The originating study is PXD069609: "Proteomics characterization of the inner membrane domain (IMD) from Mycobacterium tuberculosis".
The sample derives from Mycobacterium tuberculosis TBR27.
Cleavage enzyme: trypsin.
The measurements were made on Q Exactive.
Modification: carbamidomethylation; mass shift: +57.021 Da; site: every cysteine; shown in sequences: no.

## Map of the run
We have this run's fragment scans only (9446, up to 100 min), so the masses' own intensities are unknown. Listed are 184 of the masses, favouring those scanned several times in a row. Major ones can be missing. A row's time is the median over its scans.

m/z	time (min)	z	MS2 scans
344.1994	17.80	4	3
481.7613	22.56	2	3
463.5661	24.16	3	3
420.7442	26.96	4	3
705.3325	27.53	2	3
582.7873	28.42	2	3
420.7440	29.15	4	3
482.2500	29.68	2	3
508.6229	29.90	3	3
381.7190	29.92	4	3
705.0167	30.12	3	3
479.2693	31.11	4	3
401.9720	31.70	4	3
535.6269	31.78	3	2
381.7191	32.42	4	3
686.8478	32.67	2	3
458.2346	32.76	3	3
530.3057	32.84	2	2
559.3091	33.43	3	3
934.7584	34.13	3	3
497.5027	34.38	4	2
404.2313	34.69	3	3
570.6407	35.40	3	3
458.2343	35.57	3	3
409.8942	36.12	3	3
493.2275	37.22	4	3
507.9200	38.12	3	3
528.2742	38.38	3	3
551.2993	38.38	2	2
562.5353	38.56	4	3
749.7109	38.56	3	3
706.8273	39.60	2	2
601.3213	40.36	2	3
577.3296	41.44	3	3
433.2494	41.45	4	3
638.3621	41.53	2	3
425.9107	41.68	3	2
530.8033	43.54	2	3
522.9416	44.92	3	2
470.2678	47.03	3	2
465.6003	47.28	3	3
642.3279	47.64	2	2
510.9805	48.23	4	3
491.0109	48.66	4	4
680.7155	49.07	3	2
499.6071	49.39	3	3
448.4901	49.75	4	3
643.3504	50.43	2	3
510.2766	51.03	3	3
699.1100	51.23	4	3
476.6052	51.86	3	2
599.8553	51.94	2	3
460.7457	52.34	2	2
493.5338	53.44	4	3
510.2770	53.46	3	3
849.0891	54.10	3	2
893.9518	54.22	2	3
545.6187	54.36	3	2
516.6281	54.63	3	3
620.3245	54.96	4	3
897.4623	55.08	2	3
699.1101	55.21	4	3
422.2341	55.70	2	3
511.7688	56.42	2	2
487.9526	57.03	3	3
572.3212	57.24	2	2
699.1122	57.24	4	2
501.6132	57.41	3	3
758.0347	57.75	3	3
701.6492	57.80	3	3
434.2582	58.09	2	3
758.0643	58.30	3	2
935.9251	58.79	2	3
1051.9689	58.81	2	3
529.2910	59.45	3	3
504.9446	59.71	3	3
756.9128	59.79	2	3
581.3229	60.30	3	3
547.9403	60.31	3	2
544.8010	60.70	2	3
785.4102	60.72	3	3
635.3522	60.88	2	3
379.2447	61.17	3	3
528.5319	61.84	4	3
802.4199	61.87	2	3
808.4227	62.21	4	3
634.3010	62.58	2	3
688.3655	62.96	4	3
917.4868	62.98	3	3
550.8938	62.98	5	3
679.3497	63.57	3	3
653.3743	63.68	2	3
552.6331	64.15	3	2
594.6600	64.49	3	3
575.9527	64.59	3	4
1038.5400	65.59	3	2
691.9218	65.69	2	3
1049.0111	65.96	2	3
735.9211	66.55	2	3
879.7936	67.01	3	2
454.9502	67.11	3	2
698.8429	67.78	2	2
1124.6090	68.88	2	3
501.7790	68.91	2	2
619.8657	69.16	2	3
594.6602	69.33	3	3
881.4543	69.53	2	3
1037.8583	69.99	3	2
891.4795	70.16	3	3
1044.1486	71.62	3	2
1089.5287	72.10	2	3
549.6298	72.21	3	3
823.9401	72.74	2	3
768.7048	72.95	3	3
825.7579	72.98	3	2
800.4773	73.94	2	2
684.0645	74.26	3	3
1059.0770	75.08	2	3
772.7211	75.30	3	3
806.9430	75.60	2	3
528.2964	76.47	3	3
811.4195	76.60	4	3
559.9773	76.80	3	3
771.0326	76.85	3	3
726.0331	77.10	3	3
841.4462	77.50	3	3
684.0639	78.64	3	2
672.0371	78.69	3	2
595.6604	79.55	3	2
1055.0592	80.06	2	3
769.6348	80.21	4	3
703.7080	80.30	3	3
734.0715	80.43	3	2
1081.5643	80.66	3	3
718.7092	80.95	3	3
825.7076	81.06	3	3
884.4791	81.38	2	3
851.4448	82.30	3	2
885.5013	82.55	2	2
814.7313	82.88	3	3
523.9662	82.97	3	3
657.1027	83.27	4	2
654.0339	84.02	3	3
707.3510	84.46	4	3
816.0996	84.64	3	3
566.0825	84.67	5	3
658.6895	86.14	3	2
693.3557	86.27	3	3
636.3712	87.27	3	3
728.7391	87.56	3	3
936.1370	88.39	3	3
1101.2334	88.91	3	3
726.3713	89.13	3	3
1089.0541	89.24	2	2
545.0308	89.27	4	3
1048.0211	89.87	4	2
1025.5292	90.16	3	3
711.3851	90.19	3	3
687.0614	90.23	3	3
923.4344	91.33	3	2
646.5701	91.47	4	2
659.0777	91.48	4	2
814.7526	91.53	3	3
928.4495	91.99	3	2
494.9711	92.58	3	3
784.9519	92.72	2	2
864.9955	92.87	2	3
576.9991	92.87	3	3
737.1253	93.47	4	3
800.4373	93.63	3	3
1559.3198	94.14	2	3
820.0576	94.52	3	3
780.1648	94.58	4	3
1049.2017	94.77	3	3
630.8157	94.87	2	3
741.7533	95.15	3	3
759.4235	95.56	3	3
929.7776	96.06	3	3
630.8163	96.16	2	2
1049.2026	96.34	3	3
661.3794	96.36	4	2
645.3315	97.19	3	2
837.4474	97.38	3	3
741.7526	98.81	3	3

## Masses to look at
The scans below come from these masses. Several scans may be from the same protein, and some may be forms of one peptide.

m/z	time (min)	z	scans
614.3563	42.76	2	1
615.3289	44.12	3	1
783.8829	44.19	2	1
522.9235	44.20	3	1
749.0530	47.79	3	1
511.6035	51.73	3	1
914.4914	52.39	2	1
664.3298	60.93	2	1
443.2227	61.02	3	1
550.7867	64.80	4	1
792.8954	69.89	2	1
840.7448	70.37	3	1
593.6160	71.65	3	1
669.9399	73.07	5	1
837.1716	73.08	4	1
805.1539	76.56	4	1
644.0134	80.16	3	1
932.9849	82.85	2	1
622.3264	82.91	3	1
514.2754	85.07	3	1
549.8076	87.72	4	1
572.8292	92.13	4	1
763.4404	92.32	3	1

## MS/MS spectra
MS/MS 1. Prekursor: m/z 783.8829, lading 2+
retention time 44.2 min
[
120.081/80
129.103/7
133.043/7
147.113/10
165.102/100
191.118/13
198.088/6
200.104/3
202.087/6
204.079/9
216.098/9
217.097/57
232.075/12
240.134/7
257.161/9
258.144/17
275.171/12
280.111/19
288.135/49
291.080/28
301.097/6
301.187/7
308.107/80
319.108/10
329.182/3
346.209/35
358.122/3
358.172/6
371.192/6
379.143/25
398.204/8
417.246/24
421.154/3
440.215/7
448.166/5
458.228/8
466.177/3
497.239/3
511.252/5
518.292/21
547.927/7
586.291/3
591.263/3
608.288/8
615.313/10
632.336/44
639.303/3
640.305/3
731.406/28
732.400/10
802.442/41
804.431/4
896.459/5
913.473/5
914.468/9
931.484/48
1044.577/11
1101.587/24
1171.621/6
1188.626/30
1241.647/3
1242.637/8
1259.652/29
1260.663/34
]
Peptide: FCASGLEAVNTAAQK (prob. 0.99)
Protein: Putative acyltransferase Rv0859 (fadA, O53871)
Peak annotations:
mz,ion
147.11,y1
275.17,y2
346.21,y3
417.25,y4
518.29,y5
632.34,y6
731.41,y7
802.44,y8
931.48,y9
1044.58,y10
1101.59,y11
1188.63,y12
1259.65,y13
308.11,b2
379.14,b3
466.18,b4
129.10,y1-H2O
257.16,y2-H2O
258.14,y2-NH3
329.18,y3-NH3
615.31,y6-NH3
913.47,y9-H2O
1241.65,y13-H2O
1242.64,y13-NH3
448.17,b4-H2O
280.11,a2
198.09,int. NT-H2O
200.10,int. AQ
204.08,int. CA-CO
216.10,int. NT
232.08,int. CA
301.10,int. CAS-H2O
319.11,int. CAS
358.17,int. NTAA
371.19,int. GLEA
120.08,imm. F
133.04,imm. C(cam)
732.40,y7 isotope
1260.66,y13 isotope

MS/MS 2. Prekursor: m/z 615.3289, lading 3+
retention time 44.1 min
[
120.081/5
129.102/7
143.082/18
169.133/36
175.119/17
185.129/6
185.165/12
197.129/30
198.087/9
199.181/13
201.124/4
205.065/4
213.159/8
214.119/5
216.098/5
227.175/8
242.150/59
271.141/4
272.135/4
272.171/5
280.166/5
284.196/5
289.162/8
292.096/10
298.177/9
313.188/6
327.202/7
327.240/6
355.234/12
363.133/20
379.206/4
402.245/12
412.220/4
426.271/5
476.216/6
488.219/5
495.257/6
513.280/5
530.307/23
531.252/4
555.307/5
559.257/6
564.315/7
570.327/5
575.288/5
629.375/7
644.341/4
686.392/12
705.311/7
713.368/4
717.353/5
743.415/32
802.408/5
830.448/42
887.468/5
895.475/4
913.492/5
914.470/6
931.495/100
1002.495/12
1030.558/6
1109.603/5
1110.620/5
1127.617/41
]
Peptide: AAVLASGM(+15.99)PVTSGGVQLNR (prob. 0.99)
Protein: Putative acyltransferase Rv0859 (fadA, O53871)
Peak annotations:
mz,ion
175.12,y1
289.16,y2
402.25,y3
530.31,y4
629.38,y5
686.39,y6
743.42,y7
830.45,y8
931.50,y9
1030.56,y10
1127.62,y11
564.32,y11++
143.08,b2
242.15,b3
355.23,b4
426.27,b5
570.33,b7
717.35,b8
272.14,y2-NH3
513.28,y4-NH3
914.47,y9-NH3
1109.60,y11-H2O
555.31,y11-H2O++
895.48,b10-H2O
327.24,a4
169.13,int. PV-CO
185.13,int. LA
185.17,int. VL-CO
197.13,int. PV
198.09,int. ASG-H2O
201.12,int. VT
205.07,int. GM(+15.99)
213.16,int. VL
214.12,int. GGV
216.10,int. ASG
280.17,int. PVT-H2O
284.20,int. AVL
292.10,int. SGM(+15.99)
298.18,int. PVT
363.13,int. ASGM(+15.99)
1110.62,y11-H2O isotope

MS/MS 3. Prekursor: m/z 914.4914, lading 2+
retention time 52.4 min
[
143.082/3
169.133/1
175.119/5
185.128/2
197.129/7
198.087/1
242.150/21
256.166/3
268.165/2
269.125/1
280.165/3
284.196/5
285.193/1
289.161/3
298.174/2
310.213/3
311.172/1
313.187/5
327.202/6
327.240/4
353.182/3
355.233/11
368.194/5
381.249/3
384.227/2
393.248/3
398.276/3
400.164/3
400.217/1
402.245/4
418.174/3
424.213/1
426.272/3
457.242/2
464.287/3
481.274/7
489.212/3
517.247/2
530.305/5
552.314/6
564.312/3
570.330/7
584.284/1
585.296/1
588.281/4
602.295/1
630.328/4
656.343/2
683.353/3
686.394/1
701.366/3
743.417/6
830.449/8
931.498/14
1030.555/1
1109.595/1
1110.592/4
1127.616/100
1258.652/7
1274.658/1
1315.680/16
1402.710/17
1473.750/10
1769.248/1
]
Against scan 2, the neutral mass is about 16.00 Da lighter. Shared peaks include scan 2's y4, y6, y7, y8, y9, y10, y11 and y11++. Shifted by that mass: that scan's b8 to 701.37.
Peptide: AAVLASGMPVTSGGVQLNR (prob. 0.99)
Protein: Putative acyltransferase Rv0859 (fadA, O53871)
Peak annotations:
mz,ion
175.12,y1
289.16,y2
402.25,y3
530.31,y4
686.39,y6
743.42,y7
830.45,y8
931.50,y9
1030.56,y10
1127.62,y11
564.31,y11++
1258.65,y12
1315.68,y13
1402.71,y14
1473.75,y15
143.08,b2
242.15,b3
355.23,b4
426.27,b5
570.33,b7
701.37,b8
457.24,y9-H2O++
1110.59,y11-NH3
552.31,b7-H2O
683.35,b8-H2O
327.24,a4
398.28,a5
169.13,int. PV-CO
185.13,int. LA
197.13,int. PV
280.17,int. PVT-H2O
284.20,int. AVL
298.17,int. PVT

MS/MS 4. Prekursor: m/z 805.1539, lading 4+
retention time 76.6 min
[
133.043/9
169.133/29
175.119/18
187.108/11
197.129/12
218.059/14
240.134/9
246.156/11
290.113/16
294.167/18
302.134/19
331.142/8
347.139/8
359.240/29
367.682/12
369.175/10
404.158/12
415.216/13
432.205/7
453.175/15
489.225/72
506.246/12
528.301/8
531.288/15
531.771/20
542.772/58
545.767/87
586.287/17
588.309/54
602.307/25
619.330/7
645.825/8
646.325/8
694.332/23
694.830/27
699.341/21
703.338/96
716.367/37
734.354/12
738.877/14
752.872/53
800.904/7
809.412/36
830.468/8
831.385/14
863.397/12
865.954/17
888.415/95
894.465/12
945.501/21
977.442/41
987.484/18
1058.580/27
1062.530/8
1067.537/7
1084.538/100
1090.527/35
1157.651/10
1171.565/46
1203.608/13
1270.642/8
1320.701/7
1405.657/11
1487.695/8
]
Peptide: RHPDLDENLISDVILGCVSPVGDQGGDIAR (prob. 0.99)
Protein: Putative acyltransferase Rv0859 (fadA, O53871)
Peak annotations:
mz,ion
175.12,y1
246.16,y2
359.24,y3
531.29,y5
588.31,y6
716.37,y7
888.42,y9
987.48,y10
1084.54,y11
542.77,y11++
1171.57,y12
586.29,y12++
1270.64,y13
1487.70,y15
294.17,b2
506.25,b4
619.33,b5
734.35,b6
367.68,b6++
863.40,b7
432.21,b7++
977.44,b8
489.23,b8++
1090.53,b9
545.77,b9++
1203.61,b10
602.31,b10++
645.83,b11++
1405.66,b12
703.34,b12++
752.87,b13++
809.41,b14++
865.95,b15++
894.47,b16++
1067.54,b19++
699.34,y7-NH3
187.11,b3-H2O++
694.33,b12-H2O++
694.83,b12-NH3++
1062.53,a9
169.13,int. PV-CO
197.13,int. PV
218.06,int. GC
302.13,int. SDV
331.14,int. LGC
347.14,int. CVS
369.18,int. PVGD
404.16,int. GCVS
415.22,int. ISDV
133.04,imm. C(cam)
646.33,b11++ isotope

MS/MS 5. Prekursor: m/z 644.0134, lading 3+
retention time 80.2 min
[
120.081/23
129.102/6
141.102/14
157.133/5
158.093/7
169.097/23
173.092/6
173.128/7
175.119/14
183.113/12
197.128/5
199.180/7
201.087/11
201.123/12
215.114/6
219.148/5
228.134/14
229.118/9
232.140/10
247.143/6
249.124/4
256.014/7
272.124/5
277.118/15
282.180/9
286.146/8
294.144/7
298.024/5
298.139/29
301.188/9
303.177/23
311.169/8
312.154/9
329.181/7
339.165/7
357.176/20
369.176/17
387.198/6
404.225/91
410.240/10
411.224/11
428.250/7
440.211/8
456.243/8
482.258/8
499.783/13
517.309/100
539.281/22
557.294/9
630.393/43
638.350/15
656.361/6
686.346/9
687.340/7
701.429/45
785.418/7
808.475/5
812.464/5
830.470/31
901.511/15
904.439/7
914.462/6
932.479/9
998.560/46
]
Peptide: AGVEVTVFEPAEALITAGR (prob. 0.99)
Protein: 3-hydroxybutyryl-CoA dehydrogenase (fadB2, P9WNP7)
Peak annotations:
mz,ion
175.12,y1
232.14,y2
303.18,y3
404.23,y4
517.31,y5
630.39,y6
701.43,y7
830.47,y8
901.51,y9
998.56,y10
499.78,y10++
228.13,b3
357.18,b4
456.24,b5
557.29,b6
656.36,b7
932.48,b9
158.09,y1-NH3
215.11,y2-NH3
387.20,y4-NH3
812.46,y8-H2O
339.17,b4-H2O
539.28,b6-H2O
785.42,b8-H2O
914.46,b9-H2O
329.18,a4
428.25,a5
141.10,int. PA-CO
169.10,int. PA
173.09,int. TA
173.13,int. VT-CO
183.11,int. VT-H2O
201.09,int. AE
201.12,int. VT
219.15,int. VF-CO
229.12,int. VE
247.14,int. VF
249.12,int. FE-CO
272.12,int. AEA
277.12,int. FE
298.14,int. EPA
369.18,int. PAEA
482.26,int. PAEAL
120.08,imm. F

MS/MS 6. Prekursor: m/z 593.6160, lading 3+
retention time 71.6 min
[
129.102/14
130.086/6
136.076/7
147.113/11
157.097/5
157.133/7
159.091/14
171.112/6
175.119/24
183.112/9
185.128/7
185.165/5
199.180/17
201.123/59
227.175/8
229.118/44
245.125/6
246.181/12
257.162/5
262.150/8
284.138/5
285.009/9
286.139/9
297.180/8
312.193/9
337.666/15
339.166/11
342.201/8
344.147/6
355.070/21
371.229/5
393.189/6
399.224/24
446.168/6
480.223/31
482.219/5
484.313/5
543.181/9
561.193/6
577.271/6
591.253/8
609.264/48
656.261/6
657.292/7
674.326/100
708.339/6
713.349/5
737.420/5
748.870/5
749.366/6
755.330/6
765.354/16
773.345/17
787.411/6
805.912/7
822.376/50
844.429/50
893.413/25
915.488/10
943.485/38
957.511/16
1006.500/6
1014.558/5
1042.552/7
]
Peptide: SGWDDLVLAGGVESMSR (prob. 0.99)
Protein: Putative acyltransferase Rv0859 (fadA, O53871)
Peak annotations:
mz,ion
175.12,y1
262.15,y2
393.19,y3
480.22,y4
609.26,y5
708.34,y6
765.35,y7
822.38,y8
893.41,y9
1006.50,y10
446.17,b4
561.19,b5
773.35,b7
245.13,y2-NH3
591.25,y5-H2O
543.18,b5-H2O
656.26,b6-H2O
755.33,b7-H2O
286.14,int. GVE
344.15,int. DDL
159.09,imm. W

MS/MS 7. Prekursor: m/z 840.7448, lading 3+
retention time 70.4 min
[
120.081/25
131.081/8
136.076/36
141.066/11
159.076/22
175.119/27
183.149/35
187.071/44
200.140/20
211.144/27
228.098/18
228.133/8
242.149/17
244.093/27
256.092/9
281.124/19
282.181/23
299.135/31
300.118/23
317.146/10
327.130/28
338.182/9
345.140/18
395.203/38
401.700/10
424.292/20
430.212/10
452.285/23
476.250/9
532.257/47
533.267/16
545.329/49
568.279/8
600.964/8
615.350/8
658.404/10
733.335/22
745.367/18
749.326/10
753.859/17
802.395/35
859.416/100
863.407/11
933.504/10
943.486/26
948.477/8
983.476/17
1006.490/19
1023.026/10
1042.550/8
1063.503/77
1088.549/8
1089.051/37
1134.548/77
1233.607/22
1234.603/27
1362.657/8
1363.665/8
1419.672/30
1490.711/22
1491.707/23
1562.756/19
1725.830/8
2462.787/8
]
Peptide: ADGTPLAGLYAAGEVAGFGGGGVHGYR (prob. 0.99)
Protein: KsdD-like steroid dehydrogenase Rv0785 (Rv0785, P71838) (or a close relative)
Peak annotations:
mz,ion
175.12,y1
338.18,y2
395.20,y3
532.26,y4
745.37,y7
802.40,y8
401.70,y8++
859.42,y9
430.21,y9++
1006.49,y10
1063.50,y11
1134.55,y12
1233.61,y13
1362.66,y14
1419.67,y15
1490.71,y16
983.48,y21++
1088.55,y23++
187.07,b2
244.09,b3
345.14,b4
327.13,b4-H2O
159.08,a2
317.15,a4
183.15,int. PL-CO
211.14,int. PL
228.13,int. VAG
242.15,int. LAG
282.18,int. PLA
452.29,int. PLAGL
615.35,int. PLAGLY
120.08,imm. F
136.08,imm. Y
533.27,y4 isotope
1234.60,y13 isotope
1363.67,y14 isotope
1491.71,y16 isotope

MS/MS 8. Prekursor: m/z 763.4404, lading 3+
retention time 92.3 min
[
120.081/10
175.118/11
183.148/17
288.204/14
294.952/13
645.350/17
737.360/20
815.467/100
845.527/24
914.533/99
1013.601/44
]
Peptide: NGSLHEVKPLSLVVGLIDELR (prob. 0.90)
Protein: Putative acyltransferase Rv0859 (fadA, O53871)
Peak annotations:
mz,ion
175.12,y1
288.20,y2
815.47,y7
914.53,y8
1013.60,y9
737.36,b7

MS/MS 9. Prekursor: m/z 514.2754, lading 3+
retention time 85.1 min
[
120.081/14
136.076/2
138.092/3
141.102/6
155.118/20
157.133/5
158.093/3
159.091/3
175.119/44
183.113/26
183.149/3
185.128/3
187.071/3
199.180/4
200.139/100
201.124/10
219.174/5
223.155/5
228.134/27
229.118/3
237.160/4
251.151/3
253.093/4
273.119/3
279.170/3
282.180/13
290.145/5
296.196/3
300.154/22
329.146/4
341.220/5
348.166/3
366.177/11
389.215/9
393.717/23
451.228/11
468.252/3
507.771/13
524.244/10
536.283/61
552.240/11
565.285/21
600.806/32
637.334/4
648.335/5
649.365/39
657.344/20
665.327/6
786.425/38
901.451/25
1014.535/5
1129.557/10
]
Peptide: NLLADLDHIFVDR (prob. 0.99)
Protein: Putative ribonuclease VapC45 (vapC45, O53465)
Peak annotations:
mz,ion
175.12,y1
290.15,y2
389.22,y3
536.28,y4
649.37,y5
786.43,y6
393.72,y6++
901.45,y7
451.23,y7++
1014.54,y8
507.77,y8++
1129.56,y9
565.29,y9++
600.81,y10++
657.34,y11++
228.13,b2
341.22,b3
158.09,y1-NH3
273.12,y2-NH3
648.34,y11-H2O++
200.14,a2
157.13,int. LA-CO
185.13,int. LA
187.07,int. AD
201.12,int. DL-CO
223.16,int. HI-CO
229.12,int. DL
251.15,int. HI
253.09,int. DH
300.15,int. LAD
366.18,int. LDH
120.08,imm. F

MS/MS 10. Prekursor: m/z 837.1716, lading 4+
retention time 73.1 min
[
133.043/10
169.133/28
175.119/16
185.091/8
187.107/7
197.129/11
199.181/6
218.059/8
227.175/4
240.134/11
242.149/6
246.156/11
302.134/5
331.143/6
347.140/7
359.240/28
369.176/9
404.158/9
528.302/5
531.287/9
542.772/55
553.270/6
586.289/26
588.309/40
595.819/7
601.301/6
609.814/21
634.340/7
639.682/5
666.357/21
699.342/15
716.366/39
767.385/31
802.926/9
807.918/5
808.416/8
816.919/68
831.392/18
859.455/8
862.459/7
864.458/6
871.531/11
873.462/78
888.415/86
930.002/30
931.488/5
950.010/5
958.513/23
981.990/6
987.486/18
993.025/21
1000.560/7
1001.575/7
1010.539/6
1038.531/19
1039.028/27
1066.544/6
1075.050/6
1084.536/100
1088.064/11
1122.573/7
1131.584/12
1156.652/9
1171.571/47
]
Relative to scan 4, this peptide measures about 128.07 Da heavier. Recurring here: scan 4's y6, y7, y9, y10, y11, y11++, y12 and y12++. Moved by the same mass, divided by the ion's charge: that scan's b8++ to 553.27 (b9++ here), b9++ to 609.81 (b10++ here), b10++ to 666.36 (b11++ here), b12++ to 767.39 (b13++ here), b13++ to 816.92 (b14++ here).
Peptide: KRHPDLDENLISDVILGCVSPVGDQGGDIAR (prob. 0.90)
Protein: Putative acyltransferase Rv0859 (fadA, O53871)
Peak annotations:
mz,ion
175.12,y1
246.16,y2
359.24,y3
531.29,y5
588.31,y6
716.37,y7
831.39,y8
888.42,y9
987.49,y10
1084.54,y11
542.77,y11++
1171.57,y12
586.29,y12++
634.34,b5
862.46,b7
553.27,b9++
609.81,b10++
666.36,b11++
767.39,b13++
816.92,b14++
873.46,b15++
930.00,b16++
958.51,b17++
1038.53,b18++
1088.06,b19++
1131.58,b20++
699.34,y7-NH3
601.30,b10-NH3++
807.92,b14-H2O++
864.46,b15-H2O++
1122.57,b20-H2O++
169.13,int. PV-CO
185.09,int. SP
187.11,int. VS
197.13,int. PV
199.18,int. LI-CO
218.06,int. GC
227.18,int. LI
302.13,int. SDV
331.14,int. LGC
347.14,int. CVS
369.18,int. PVGD
404.16,int. GCVS
133.04,imm. C(cam)
808.42,b14-H2O++ isotope
1039.03,b18++ isotope

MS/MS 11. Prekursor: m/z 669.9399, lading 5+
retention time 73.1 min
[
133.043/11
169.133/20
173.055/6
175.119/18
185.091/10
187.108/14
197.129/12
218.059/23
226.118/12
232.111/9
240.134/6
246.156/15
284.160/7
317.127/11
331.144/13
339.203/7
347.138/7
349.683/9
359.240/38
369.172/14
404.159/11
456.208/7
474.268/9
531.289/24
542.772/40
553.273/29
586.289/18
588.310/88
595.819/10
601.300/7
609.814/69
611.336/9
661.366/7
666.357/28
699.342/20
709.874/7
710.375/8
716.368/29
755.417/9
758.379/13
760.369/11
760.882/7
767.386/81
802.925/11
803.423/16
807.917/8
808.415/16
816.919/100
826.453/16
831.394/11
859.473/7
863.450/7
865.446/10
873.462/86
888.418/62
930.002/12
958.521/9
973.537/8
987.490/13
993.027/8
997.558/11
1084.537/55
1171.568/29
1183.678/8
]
Same neutral mass as scan 10, at another charge and at about the same time. Shared peaks include that scan's y7, y8, y9, y10, y11, y11++, y12 and y12++.
Peptide: KRHPDLDENLISDVILGCVSPVGDQGGDIAR (prob. 0.99)
Protein: Putative acyltransferase Rv0859 (fadA, O53871)
Peak annotations:
mz,ion
175.12,y1
246.16,y2
359.24,y3
474.27,y4
531.29,y5
588.31,y6
716.37,y7
831.39,y8
888.42,y9
987.49,y10
1084.54,y11
542.77,y11++
1171.57,y12
586.29,y12++
553.27,b9++
609.81,b10++
666.36,b11++
709.87,b12++
767.39,b13++
816.92,b14++
873.46,b15++
930.00,b16++
958.52,b17++
699.34,y7-NH3
349.68,y7-H2O++
601.30,b10-NH3++
758.38,b13-H2O++
807.92,b14-H2O++
808.42,b14-NH3++
169.13,int. PV-CO
173.06,int. GD
185.09,int. SP
187.11,int. VS
197.13,int. PV
218.06,int. GC
284.16,int. VSP
317.13,int. GCV
331.14,int. LGC
347.14,int. CVS
369.17,int. PVGD
404.16,int. GCVS
133.04,imm. C(cam)
710.38,b12++ isotope

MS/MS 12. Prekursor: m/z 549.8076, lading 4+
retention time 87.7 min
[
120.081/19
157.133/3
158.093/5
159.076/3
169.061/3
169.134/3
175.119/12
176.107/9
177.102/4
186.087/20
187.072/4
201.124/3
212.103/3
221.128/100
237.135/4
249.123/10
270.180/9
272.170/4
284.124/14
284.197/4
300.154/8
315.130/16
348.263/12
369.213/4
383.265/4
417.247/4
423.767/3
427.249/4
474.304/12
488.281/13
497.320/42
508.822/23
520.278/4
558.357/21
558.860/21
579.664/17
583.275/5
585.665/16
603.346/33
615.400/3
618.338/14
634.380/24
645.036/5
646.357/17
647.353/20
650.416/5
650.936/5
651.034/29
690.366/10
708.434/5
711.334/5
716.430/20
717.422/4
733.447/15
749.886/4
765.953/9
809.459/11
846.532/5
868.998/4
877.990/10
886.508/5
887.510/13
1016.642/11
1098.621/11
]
Peptide: NAEPADIADAIVGLIVHPKPR (prob. 0.99)
Protein: 2-(S)-hydroxypropyl-CoM dehydrogenase (xecE, A0A045IYW4)
Peak annotations:
mz,ion
175.12,y1
272.17,y2
497.32,y4
634.38,y5
733.45,y6
846.53,y7
423.77,y7++
1016.64,y9
508.82,y9++
558.36,y10++
650.42,y12++
186.09,b2
315.13,b3
711.33,b7
169.06,b2-NH3
158.09,a2
1098.62,prec++
270.18,int. IVG
284.12,int. PAD
284.20,int. AIV
300.15,int. ADI
383.27,int. IVGL
583.28,int. PADIAD
558.86,y10++ isotope

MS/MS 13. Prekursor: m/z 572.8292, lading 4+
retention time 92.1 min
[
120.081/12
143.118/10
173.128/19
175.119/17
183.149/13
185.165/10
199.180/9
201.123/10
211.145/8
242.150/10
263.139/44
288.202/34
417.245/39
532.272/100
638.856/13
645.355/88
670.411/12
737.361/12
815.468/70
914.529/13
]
The same neutral mass as scan 8, in a different charge state and at about the same time. The peaks in common include that scan's b7, y1, y2, y7 and y8.
Peptide: NGSLHEVKPLSLVVGLIDELR (prob. 0.90)
Protein: Putative acyltransferase Rv0859 (fadA, O53871)
Peak annotations:
mz,ion
175.12,y1
288.20,y2
417.25,y3
532.27,y4
645.36,y5
815.47,y7
914.53,y8
737.36,b7
173.13,int. SL-CO
183.15,int. PL-CO
201.12,int. SL
211.15,int. PL

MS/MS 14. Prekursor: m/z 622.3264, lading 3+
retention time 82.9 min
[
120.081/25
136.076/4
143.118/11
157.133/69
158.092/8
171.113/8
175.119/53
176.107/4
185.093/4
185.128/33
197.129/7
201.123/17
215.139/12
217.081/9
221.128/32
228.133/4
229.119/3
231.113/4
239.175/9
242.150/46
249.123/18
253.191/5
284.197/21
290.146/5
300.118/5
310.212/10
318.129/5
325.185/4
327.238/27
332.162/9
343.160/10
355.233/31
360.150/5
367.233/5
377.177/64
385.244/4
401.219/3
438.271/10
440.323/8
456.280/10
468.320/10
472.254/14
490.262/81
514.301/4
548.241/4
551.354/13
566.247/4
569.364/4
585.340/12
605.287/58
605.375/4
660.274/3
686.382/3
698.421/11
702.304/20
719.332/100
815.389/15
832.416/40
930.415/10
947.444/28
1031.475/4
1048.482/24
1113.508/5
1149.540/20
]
Peptide: ALGLLTFTTDLNDLSDR (prob. 0.99)
Protein: 3-hydroxybutyryl-CoA dehydrogenase (fadB2, P9WNP7)
Peak annotations:
mz,ion
175.12,y1
290.15,y2
377.18,y3
490.26,y4
605.29,y5
719.33,y6
832.42,y7
947.44,y8
1048.48,y9
1149.54,y10
185.13,b2
242.15,b3
355.23,b4
468.32,b5
569.36,b6
158.09,y1-NH3
360.15,y3-NH3
472.25,y4-H2O
702.30,y6-NH3
815.39,y7-NH3
930.42,y8-NH3
551.35,b6-H2O
698.42,b7-H2O
157.13,a2
327.24,a4
440.32,a5
143.12,int. LG-CO
171.11,int. LG
197.13,int. LT-H2O
201.12,int. LS
215.14,int. LT
217.08,int. TD
221.13,int. TF-CO
228.13,int. LN
229.12,int. DL
231.11,int. TF-H2O
249.12,int. TF
284.20,int. LGL
300.12,int. TTD-H2O
318.13,int. TTD
343.16,int. DLN
385.24,int. GLLT
120.08,imm. F

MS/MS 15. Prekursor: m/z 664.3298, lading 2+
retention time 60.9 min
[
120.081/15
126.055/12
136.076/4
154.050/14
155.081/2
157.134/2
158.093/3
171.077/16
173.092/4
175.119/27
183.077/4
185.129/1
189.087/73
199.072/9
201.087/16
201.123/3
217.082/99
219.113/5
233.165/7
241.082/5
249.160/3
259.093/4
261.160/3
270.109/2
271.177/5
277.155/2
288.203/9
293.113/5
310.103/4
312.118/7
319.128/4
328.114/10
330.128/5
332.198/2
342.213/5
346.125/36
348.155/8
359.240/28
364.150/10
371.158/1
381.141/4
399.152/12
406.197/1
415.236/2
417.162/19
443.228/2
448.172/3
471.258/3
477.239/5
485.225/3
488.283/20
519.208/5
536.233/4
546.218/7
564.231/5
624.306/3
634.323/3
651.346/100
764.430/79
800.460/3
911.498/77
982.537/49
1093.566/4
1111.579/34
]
Peptide: SEEAFIYEAIR (prob. 0.99)
Protein: Putative acyltransferase Rv0859 (fadA, O53871)
Peak annotations:
mz,ion
175.12,y1
288.20,y2
359.24,y3
488.28,y4
651.35,y5
764.43,y6
911.50,y7
982.54,y8
1111.58,y9
217.08,b2
346.13,b3
417.16,b4
564.23,b5
158.09,y1-NH3
271.18,y2-NH3
342.21,y3-NH3
471.26,y4-NH3
634.32,y5-NH3
1093.57,y9-H2O
199.07,b2-H2O
328.11,b3-H2O
399.15,b4-H2O
546.22,b5-H2O
189.09,a2
536.23,a5
157.13,int. AI-CO
173.09,int. EA-CO
183.08,int. EA-H2O
185.13,int. AI
201.09,int. EA
219.11,int. AF
233.17,int. FI-CO
241.08,int. EE-H2O
249.16,int. IY-CO
259.09,int. EE
261.16,int. FI
277.16,int. IY
293.11,int. YE
312.12,int. EEA-H2O
330.13,int. EEA
332.20,int. AFI
348.16,int. EAF
364.15,int. YEA
406.20,int. IYE
477.24,int. IYEA
120.08,imm. F
136.08,imm. Y

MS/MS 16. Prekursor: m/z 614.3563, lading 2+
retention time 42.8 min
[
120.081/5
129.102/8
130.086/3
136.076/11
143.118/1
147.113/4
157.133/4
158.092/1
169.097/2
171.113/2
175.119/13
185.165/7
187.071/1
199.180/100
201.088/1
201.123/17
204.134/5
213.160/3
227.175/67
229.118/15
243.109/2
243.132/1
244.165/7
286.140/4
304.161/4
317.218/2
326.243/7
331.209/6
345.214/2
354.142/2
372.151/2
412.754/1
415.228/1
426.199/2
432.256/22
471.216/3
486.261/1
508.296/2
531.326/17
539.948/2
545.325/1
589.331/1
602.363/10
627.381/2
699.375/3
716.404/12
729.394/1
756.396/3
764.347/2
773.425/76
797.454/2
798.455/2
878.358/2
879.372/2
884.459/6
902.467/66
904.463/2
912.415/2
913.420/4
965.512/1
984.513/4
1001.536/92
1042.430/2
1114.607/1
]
Peptide: LIVEGNAVTGVR (prob. 0.99)
Protein: KsdD-like steroid dehydrogenase Rv0785 (Rv0785, P71838) (or a close relative)
Peak annotations:
mz,ion
175.12,y1
331.21,y3
432.26,y4
531.33,y5
602.36,y6
716.40,y7
773.43,y8
902.47,y9
1001.54,y10
227.18,b2
326.24,b3
158.09,y1-NH3
415.23,y4-NH3
699.38,y7-NH3
756.40,y8-NH3
884.46,y9-H2O
984.51,y10-NH3
199.18,a2
143.12,int. AV-CO
171.11,int. AV
185.17,int. IV-CO
187.07,int. EG
201.12,int. VT
213.16,int. IV
229.12,int. VE
243.11,int. GNA
286.14,int. VEG
372.15,int. EGNA

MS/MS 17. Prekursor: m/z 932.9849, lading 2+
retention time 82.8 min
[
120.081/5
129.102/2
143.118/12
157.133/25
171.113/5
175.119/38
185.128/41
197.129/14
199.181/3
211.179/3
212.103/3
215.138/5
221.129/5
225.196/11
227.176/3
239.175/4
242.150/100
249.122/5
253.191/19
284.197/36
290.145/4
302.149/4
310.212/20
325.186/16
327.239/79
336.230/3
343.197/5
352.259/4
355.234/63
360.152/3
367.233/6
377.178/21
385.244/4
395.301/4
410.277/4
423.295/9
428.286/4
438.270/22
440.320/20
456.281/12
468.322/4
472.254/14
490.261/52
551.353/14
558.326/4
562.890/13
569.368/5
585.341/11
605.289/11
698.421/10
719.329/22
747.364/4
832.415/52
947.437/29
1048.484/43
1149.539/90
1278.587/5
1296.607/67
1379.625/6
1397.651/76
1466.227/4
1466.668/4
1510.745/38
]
The same neutral mass as scan 14, in a different charge state and at about the same time. The peaks in common include scan 14's y3, y4, y5, y6, y7, y8, y9 and y10.
Peptide: ALGLLTFTTDLNDLSDR (prob. 0.99)
Protein: 3-hydroxybutyryl-CoA dehydrogenase (fadB2, P9WNP7)
Peak annotations:
mz,ion
175.12,y1
290.15,y2
377.18,y3
490.26,y4
605.29,y5
719.33,y6
832.42,y7
947.44,y8
1048.48,y9
1149.54,y10
1296.61,y11
1397.65,y12
1510.75,y13
185.13,b2
242.15,b3
355.23,b4
468.32,b5
569.37,b6
360.15,y3-NH3
472.25,y4-H2O
1278.59,y11-H2O
747.36,y13-NH3++
551.35,b6-H2O
698.42,b7-H2O
157.13,a2
327.24,a4
440.32,a5
143.12,int. LG-CO
171.11,int. LG
197.13,int. LT-H2O
199.18,int. LL-CO
215.14,int. LT
221.13,int. TF-CO
227.18,int. LL
249.12,int. TF
284.20,int. LGL
385.24,int. GLLT
120.08,imm. F

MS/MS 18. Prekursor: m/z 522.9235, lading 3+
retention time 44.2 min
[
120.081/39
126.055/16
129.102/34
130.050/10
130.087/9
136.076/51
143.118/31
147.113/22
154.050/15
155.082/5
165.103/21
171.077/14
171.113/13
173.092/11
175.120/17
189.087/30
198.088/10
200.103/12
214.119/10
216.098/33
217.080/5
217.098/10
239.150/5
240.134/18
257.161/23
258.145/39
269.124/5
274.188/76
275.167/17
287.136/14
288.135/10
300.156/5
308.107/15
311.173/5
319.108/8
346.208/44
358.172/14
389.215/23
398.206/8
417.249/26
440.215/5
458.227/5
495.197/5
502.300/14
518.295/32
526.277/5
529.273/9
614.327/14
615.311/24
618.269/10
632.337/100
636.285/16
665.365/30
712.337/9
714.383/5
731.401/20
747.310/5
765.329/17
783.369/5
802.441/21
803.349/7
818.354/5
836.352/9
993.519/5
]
The same neutral mass as scan 1, at another charge and at about the same time. Recurring here: that scan's y1, y2, y3, y4, y5, y6, y7 and y8.
Peptide: FCASGLEAVNTAAQK (prob. 0.99)
Protein: Putative acyltransferase Rv0859 (fadA, O53871)
Peak annotations:
mz,ion
147.11,y1
275.17,y2
346.21,y3
417.25,y4
518.30,y5
632.34,y6
731.40,y7
802.44,y8
308.11,b2
636.29,b6
765.33,b7
836.35,b8
129.10,y1-H2O
130.09,y1-NH3
257.16,y2-H2O
258.15,y2-NH3
614.33,y6-H2O
615.31,y6-NH3
714.38,y7-NH3
618.27,b6-H2O
747.31,b7-H2O
818.35,b8-H2O
143.12,int. GL-CO
155.08,int. TA-H2O
171.11,int. GL
173.09,int. TA
198.09,int. NT-H2O
200.10,int. AQ
214.12,int. VN
216.10,int. NT
269.12,int. NTA-H2O
287.14,int. NTA
300.16,int. GLE
319.11,int. CAS
358.17,int. NTAA
120.08,imm. F
217.10,int. NT isotope

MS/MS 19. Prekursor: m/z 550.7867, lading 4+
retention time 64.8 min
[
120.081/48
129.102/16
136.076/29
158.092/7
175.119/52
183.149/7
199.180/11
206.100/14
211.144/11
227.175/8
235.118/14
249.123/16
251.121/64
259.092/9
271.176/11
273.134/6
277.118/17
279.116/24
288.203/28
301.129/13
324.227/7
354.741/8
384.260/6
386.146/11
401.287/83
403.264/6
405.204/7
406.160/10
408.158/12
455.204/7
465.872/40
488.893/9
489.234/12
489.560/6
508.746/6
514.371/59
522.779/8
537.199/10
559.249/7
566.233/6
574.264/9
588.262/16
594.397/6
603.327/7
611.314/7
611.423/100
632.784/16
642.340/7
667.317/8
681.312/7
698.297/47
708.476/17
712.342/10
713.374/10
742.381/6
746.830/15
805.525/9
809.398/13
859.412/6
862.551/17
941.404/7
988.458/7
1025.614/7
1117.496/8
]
Peptide: MFEEFKEPHYGPPPLLLR (prob. 0.99)
Protein: 3-hydroxybutyryl-CoA dehydrogenase (fadB2, P9WNP7)
Peak annotations:
mz,ion
175.12,y1
288.20,y2
401.29,y3
514.37,y4
611.42,y5
708.48,y6
354.74,y6++
805.53,y7
403.26,y7++
862.55,y8
1025.61,y9
279.12,b2
408.16,b3
537.20,b4
941.40,b7
588.26,b9++
465.87,b11+++
746.83,b12++
158.09,y1-NH3
271.18,y2-NH3
384.26,y3-NH3
594.40,y5-NH3
251.12,a2
183.15,int. PL-CO
199.18,int. LL-CO
211.14,int. PL
227.18,int. LL
235.12,int. PH
249.12,int. FE-CO
259.09,int. EE
273.13,int. HY-CO
277.12,int. FE
301.13,int. HY
324.23,int. PLL
406.16,int. FEE
455.20,int. PHYG
120.08,imm. F
136.08,imm. Y

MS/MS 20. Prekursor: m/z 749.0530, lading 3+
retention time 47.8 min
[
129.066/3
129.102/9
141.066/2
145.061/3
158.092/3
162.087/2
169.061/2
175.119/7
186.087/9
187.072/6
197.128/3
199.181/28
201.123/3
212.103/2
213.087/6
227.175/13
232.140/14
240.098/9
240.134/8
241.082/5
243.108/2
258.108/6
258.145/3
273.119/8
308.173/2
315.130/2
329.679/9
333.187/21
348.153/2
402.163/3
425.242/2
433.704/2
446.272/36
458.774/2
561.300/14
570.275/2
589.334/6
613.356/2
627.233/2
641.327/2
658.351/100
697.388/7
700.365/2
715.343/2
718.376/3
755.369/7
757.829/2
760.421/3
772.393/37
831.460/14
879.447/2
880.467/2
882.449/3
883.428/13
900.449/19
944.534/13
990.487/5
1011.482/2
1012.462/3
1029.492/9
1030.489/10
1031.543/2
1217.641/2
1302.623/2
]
Peptide: IIEKEFALSGQEQNPDLTGR (prob. 0.99)
Protein: KsdD-like steroid dehydrogenase Rv0785 (Rv0785, P71838) (or a close relative)
Peak annotations:
mz,ion
175.12,y1
232.14,y2
333.19,y3
446.27,y4
561.30,y5
658.35,y6
329.68,y6++
772.39,y7
900.45,y8
1029.49,y9
227.18,b2
613.36,b5
760.42,b6
831.46,b7
944.53,b8
158.09,y1-NH3
641.33,y6-NH3
755.37,y7-NH3
882.45,y8-H2O
883.43,y8-NH3
1011.48,y9-H2O
1012.46,y9-NH3
570.28,y10-H2O++
199.18,a2
145.06,int. SG
186.09,int. GQ
201.12,int. LS
212.10,int. NP
213.09,int. PD
240.10,int. QE-H2O
240.13,int. EK-H2O
243.11,int. QN
258.11,int. QE
258.15,int. EK
273.12,int. SGQ
315.13,int. GQE
348.15,int. EFA
402.16,int. SGQE
1030.49,y9 isotope

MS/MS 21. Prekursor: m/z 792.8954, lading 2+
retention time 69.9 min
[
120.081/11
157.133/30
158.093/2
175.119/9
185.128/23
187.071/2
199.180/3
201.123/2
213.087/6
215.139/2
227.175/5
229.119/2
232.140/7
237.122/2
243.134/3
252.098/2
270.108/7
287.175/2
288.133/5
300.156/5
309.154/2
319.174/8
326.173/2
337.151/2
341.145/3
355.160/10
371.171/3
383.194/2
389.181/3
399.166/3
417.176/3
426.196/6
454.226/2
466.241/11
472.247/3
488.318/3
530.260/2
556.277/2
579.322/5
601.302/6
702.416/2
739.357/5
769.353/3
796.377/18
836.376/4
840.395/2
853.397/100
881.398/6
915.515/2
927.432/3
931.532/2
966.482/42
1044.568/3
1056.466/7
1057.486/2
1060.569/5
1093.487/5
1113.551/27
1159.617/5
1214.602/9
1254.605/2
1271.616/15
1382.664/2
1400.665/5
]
Peptide: ALEGTFLGGCIFSGR (prob. 0.99)
Protein: KsdD-like steroid dehydrogenase Rv0785 (Rv0785, P71838) (or a close relative)
Peak annotations:
mz,ion
175.12,y1
232.14,y2
319.17,y3
466.24,y4
579.32,y5
739.36,y6
796.38,y7
853.40,y8
966.48,y9
1113.55,y10
1214.60,y11
1271.62,y12
1400.67,y13
185.13,b2
472.25,b5
158.09,y1-NH3
836.38,y8-NH3
1254.61,y12-NH3
1382.66,y13-H2O
454.23,b5-H2O
601.30,b6-H2O
157.13,a2
187.07,int. EG
215.14,int. LE-CO
243.13,int. LE
300.16,int. LEG
120.08,imm. F
Further peaks fit a co-eluting peptide: QATAAVENVVDTIVR, charge 2, m/z 793.43; its peaks: y4 488.32, y6 702.42, y8 915.52, y9 1044.57

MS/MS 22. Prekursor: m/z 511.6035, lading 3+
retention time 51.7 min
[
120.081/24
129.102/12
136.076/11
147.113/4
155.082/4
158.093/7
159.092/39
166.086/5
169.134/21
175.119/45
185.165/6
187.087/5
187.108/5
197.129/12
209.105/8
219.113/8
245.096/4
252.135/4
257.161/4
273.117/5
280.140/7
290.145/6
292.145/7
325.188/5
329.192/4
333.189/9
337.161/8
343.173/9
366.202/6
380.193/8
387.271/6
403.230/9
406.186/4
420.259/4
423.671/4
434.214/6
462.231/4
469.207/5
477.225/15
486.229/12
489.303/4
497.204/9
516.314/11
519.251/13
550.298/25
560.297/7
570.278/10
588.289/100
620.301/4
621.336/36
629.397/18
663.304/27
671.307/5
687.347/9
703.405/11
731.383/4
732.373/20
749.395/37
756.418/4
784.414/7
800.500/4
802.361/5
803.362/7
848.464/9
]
Peptide: AHAGPPGPVQAFIDR (prob. 0.99)
Protein: KsdD-like steroid dehydrogenase Rv0785 (Rv0785, P71838) (or a close relative)
Peak annotations:
mz,ion
175.12,y1
290.15,y2
403.23,y3
550.30,y4
621.34,y5
749.40,y6
848.46,y7
731.38,y14++
209.11,b2
280.14,b3
337.16,b4
434.21,b5
588.29,b7
343.17,b8++
784.41,b9
158.09,y1-NH3
273.12,y2-NH3
732.37,y6-NH3
570.28,b7-H2O
560.30,a7
756.42,a9
155.08,int. GP
169.13,int. PV-CO
197.13,int. PV
219.11,int. AF
252.14,int. GPP
325.19,int. PVQ
120.08,imm. F
Further peaks fit a co-eluting peptide: KGDNAPM(+15.99)AVIELVR, charge 3, m/z 510.28; its peaks: y3 387.27, b5 486.23, y4 516.31, y5 629.40

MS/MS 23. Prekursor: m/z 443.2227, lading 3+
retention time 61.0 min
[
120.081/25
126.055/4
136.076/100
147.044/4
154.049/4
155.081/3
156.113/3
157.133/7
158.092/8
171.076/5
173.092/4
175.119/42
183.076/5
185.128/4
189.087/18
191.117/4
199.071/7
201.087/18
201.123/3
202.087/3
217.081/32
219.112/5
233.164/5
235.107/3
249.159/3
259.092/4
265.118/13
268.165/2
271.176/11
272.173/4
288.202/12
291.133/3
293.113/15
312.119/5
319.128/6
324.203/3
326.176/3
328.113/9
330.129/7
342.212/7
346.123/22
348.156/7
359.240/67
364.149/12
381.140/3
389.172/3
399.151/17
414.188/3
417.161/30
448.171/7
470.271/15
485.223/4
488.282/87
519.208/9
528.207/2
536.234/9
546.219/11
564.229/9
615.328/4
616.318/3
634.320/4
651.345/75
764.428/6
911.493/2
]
Same neutral mass as scan 15, in a different charge state and at about the same time. Shared peaks include scan 15's b5, y1, y2, y3, y4, y5, y6 and y7.
Peptide: SEEAFIYEAIR (prob. 0.99)
Protein: Putative acyltransferase Rv0859 (fadA, O53871)
Peak annotations:
mz,ion
175.12,y1
288.20,y2
359.24,y3
488.28,y4
651.35,y5
326.18,y5++
764.43,y6
911.49,y7
217.08,b2
346.12,b3
417.16,b4
564.23,b5
158.09,y1-NH3
271.18,y2-NH3
342.21,y3-NH3
470.27,y4-H2O
634.32,y5-NH3
199.07,b2-H2O
328.11,b3-H2O
399.15,b4-H2O
546.22,b5-H2O
189.09,a2
389.17,a4
536.23,a5
157.13,int. AI-CO
173.09,int. EA-CO
183.08,int. EA-H2O
185.13,int. AI
191.12,int. AF-CO
201.09,int. EA
219.11,int. AF
259.09,int. EE
265.12,int. YE-CO
293.11,int. YE
312.12,int. EEA-H2O
330.13,int. EEA
348.16,int. EAF
364.15,int. YEA
120.08,imm. F
136.08,imm. Y
202.09,int. EA isotope

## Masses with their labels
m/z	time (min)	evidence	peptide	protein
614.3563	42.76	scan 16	LIVEGNAVTGVR	Rv0785 (or a close relative)
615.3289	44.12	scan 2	AAVLASGM(+15.99)PVTSGGVQLNR	fadA
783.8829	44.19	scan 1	FCASGLEAVNTAAQK	fadA
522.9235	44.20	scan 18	FCASGLEAVNTAAQK	fadA
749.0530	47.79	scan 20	IIEKEFALSGQEQNPDLTGR	Rv0785 (or a close relative)
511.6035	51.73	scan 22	AHAGPPGPVQAFIDR	Rv0785 (or a close relative)
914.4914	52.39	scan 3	AAVLASGMPVTSGGVQLNR	fadA
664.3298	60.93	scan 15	SEEAFIYEAIR	fadA
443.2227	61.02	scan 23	SEEAFIYEAIR	fadA
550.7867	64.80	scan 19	MFEEFKEPHYGPPPLLLR	fadB2
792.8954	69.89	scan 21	ALEGTFLGGCIFSGR	Rv0785 (or a close relative)
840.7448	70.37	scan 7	ADGTPLAGLYAAGEVAGFGGGGVHGYR	Rv0785 (or a close relative)
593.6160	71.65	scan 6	SGWDDLVLAGGVESMSR	fadA
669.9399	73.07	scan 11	KRHPDLDENLISDVILGCVSPVGDQGGDIAR	fadA
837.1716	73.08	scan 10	KRHPDLDENLISDVILGCVSPVGDQGGDIAR	fadA
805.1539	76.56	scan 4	RHPDLDENLISDVILGCVSPVGDQGGDIAR	fadA
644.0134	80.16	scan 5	AGVEVTVFEPAEALITAGR	fadB2
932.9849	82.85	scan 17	ALGLLTFTTDLNDLSDR	fadB2
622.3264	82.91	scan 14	ALGLLTFTTDLNDLSDR	fadB2
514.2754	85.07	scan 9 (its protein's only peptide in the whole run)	NLLADLDHIFVDR	vapC45 (rests on one peptide)
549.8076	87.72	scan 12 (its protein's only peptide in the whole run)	NAEPADIADAIVGLIVHPKPR	xecE (rests on one peptide)
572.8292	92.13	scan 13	NGSLHEVKPLSLVVGLIDELR	fadA
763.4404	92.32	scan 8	NGSLHEVKPLSLVVGLIDELR	fadA

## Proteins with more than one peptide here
- Scans 1, 2, 3, 4, 6, 8, 10, 11, 13, 15, 18 and 23: 7 peptides of Putative acyltransferase Rv0859 (fadA, O53871). These scans cover residues 2-12, 20-105 and 108-124 of its 403 residues.
- Scans 5, 14, 17 and 19: 3 peptides of 3-hydroxybutyryl-CoA dehydrogenase (fadB2, P9WNP7). These scans cover residues 27-45, 69-85 and 251-268 of its 286 residues.
- Scans 7, 16, 20, 21 and 22: 5 peptides of KsdD-like steroid dehydrogenase Rv0785 (Rv0785, P71838). These scans cover residues 192-203, 361-380, 390-404 and 514-555 of its 566 residues. Each could also come from a close relative.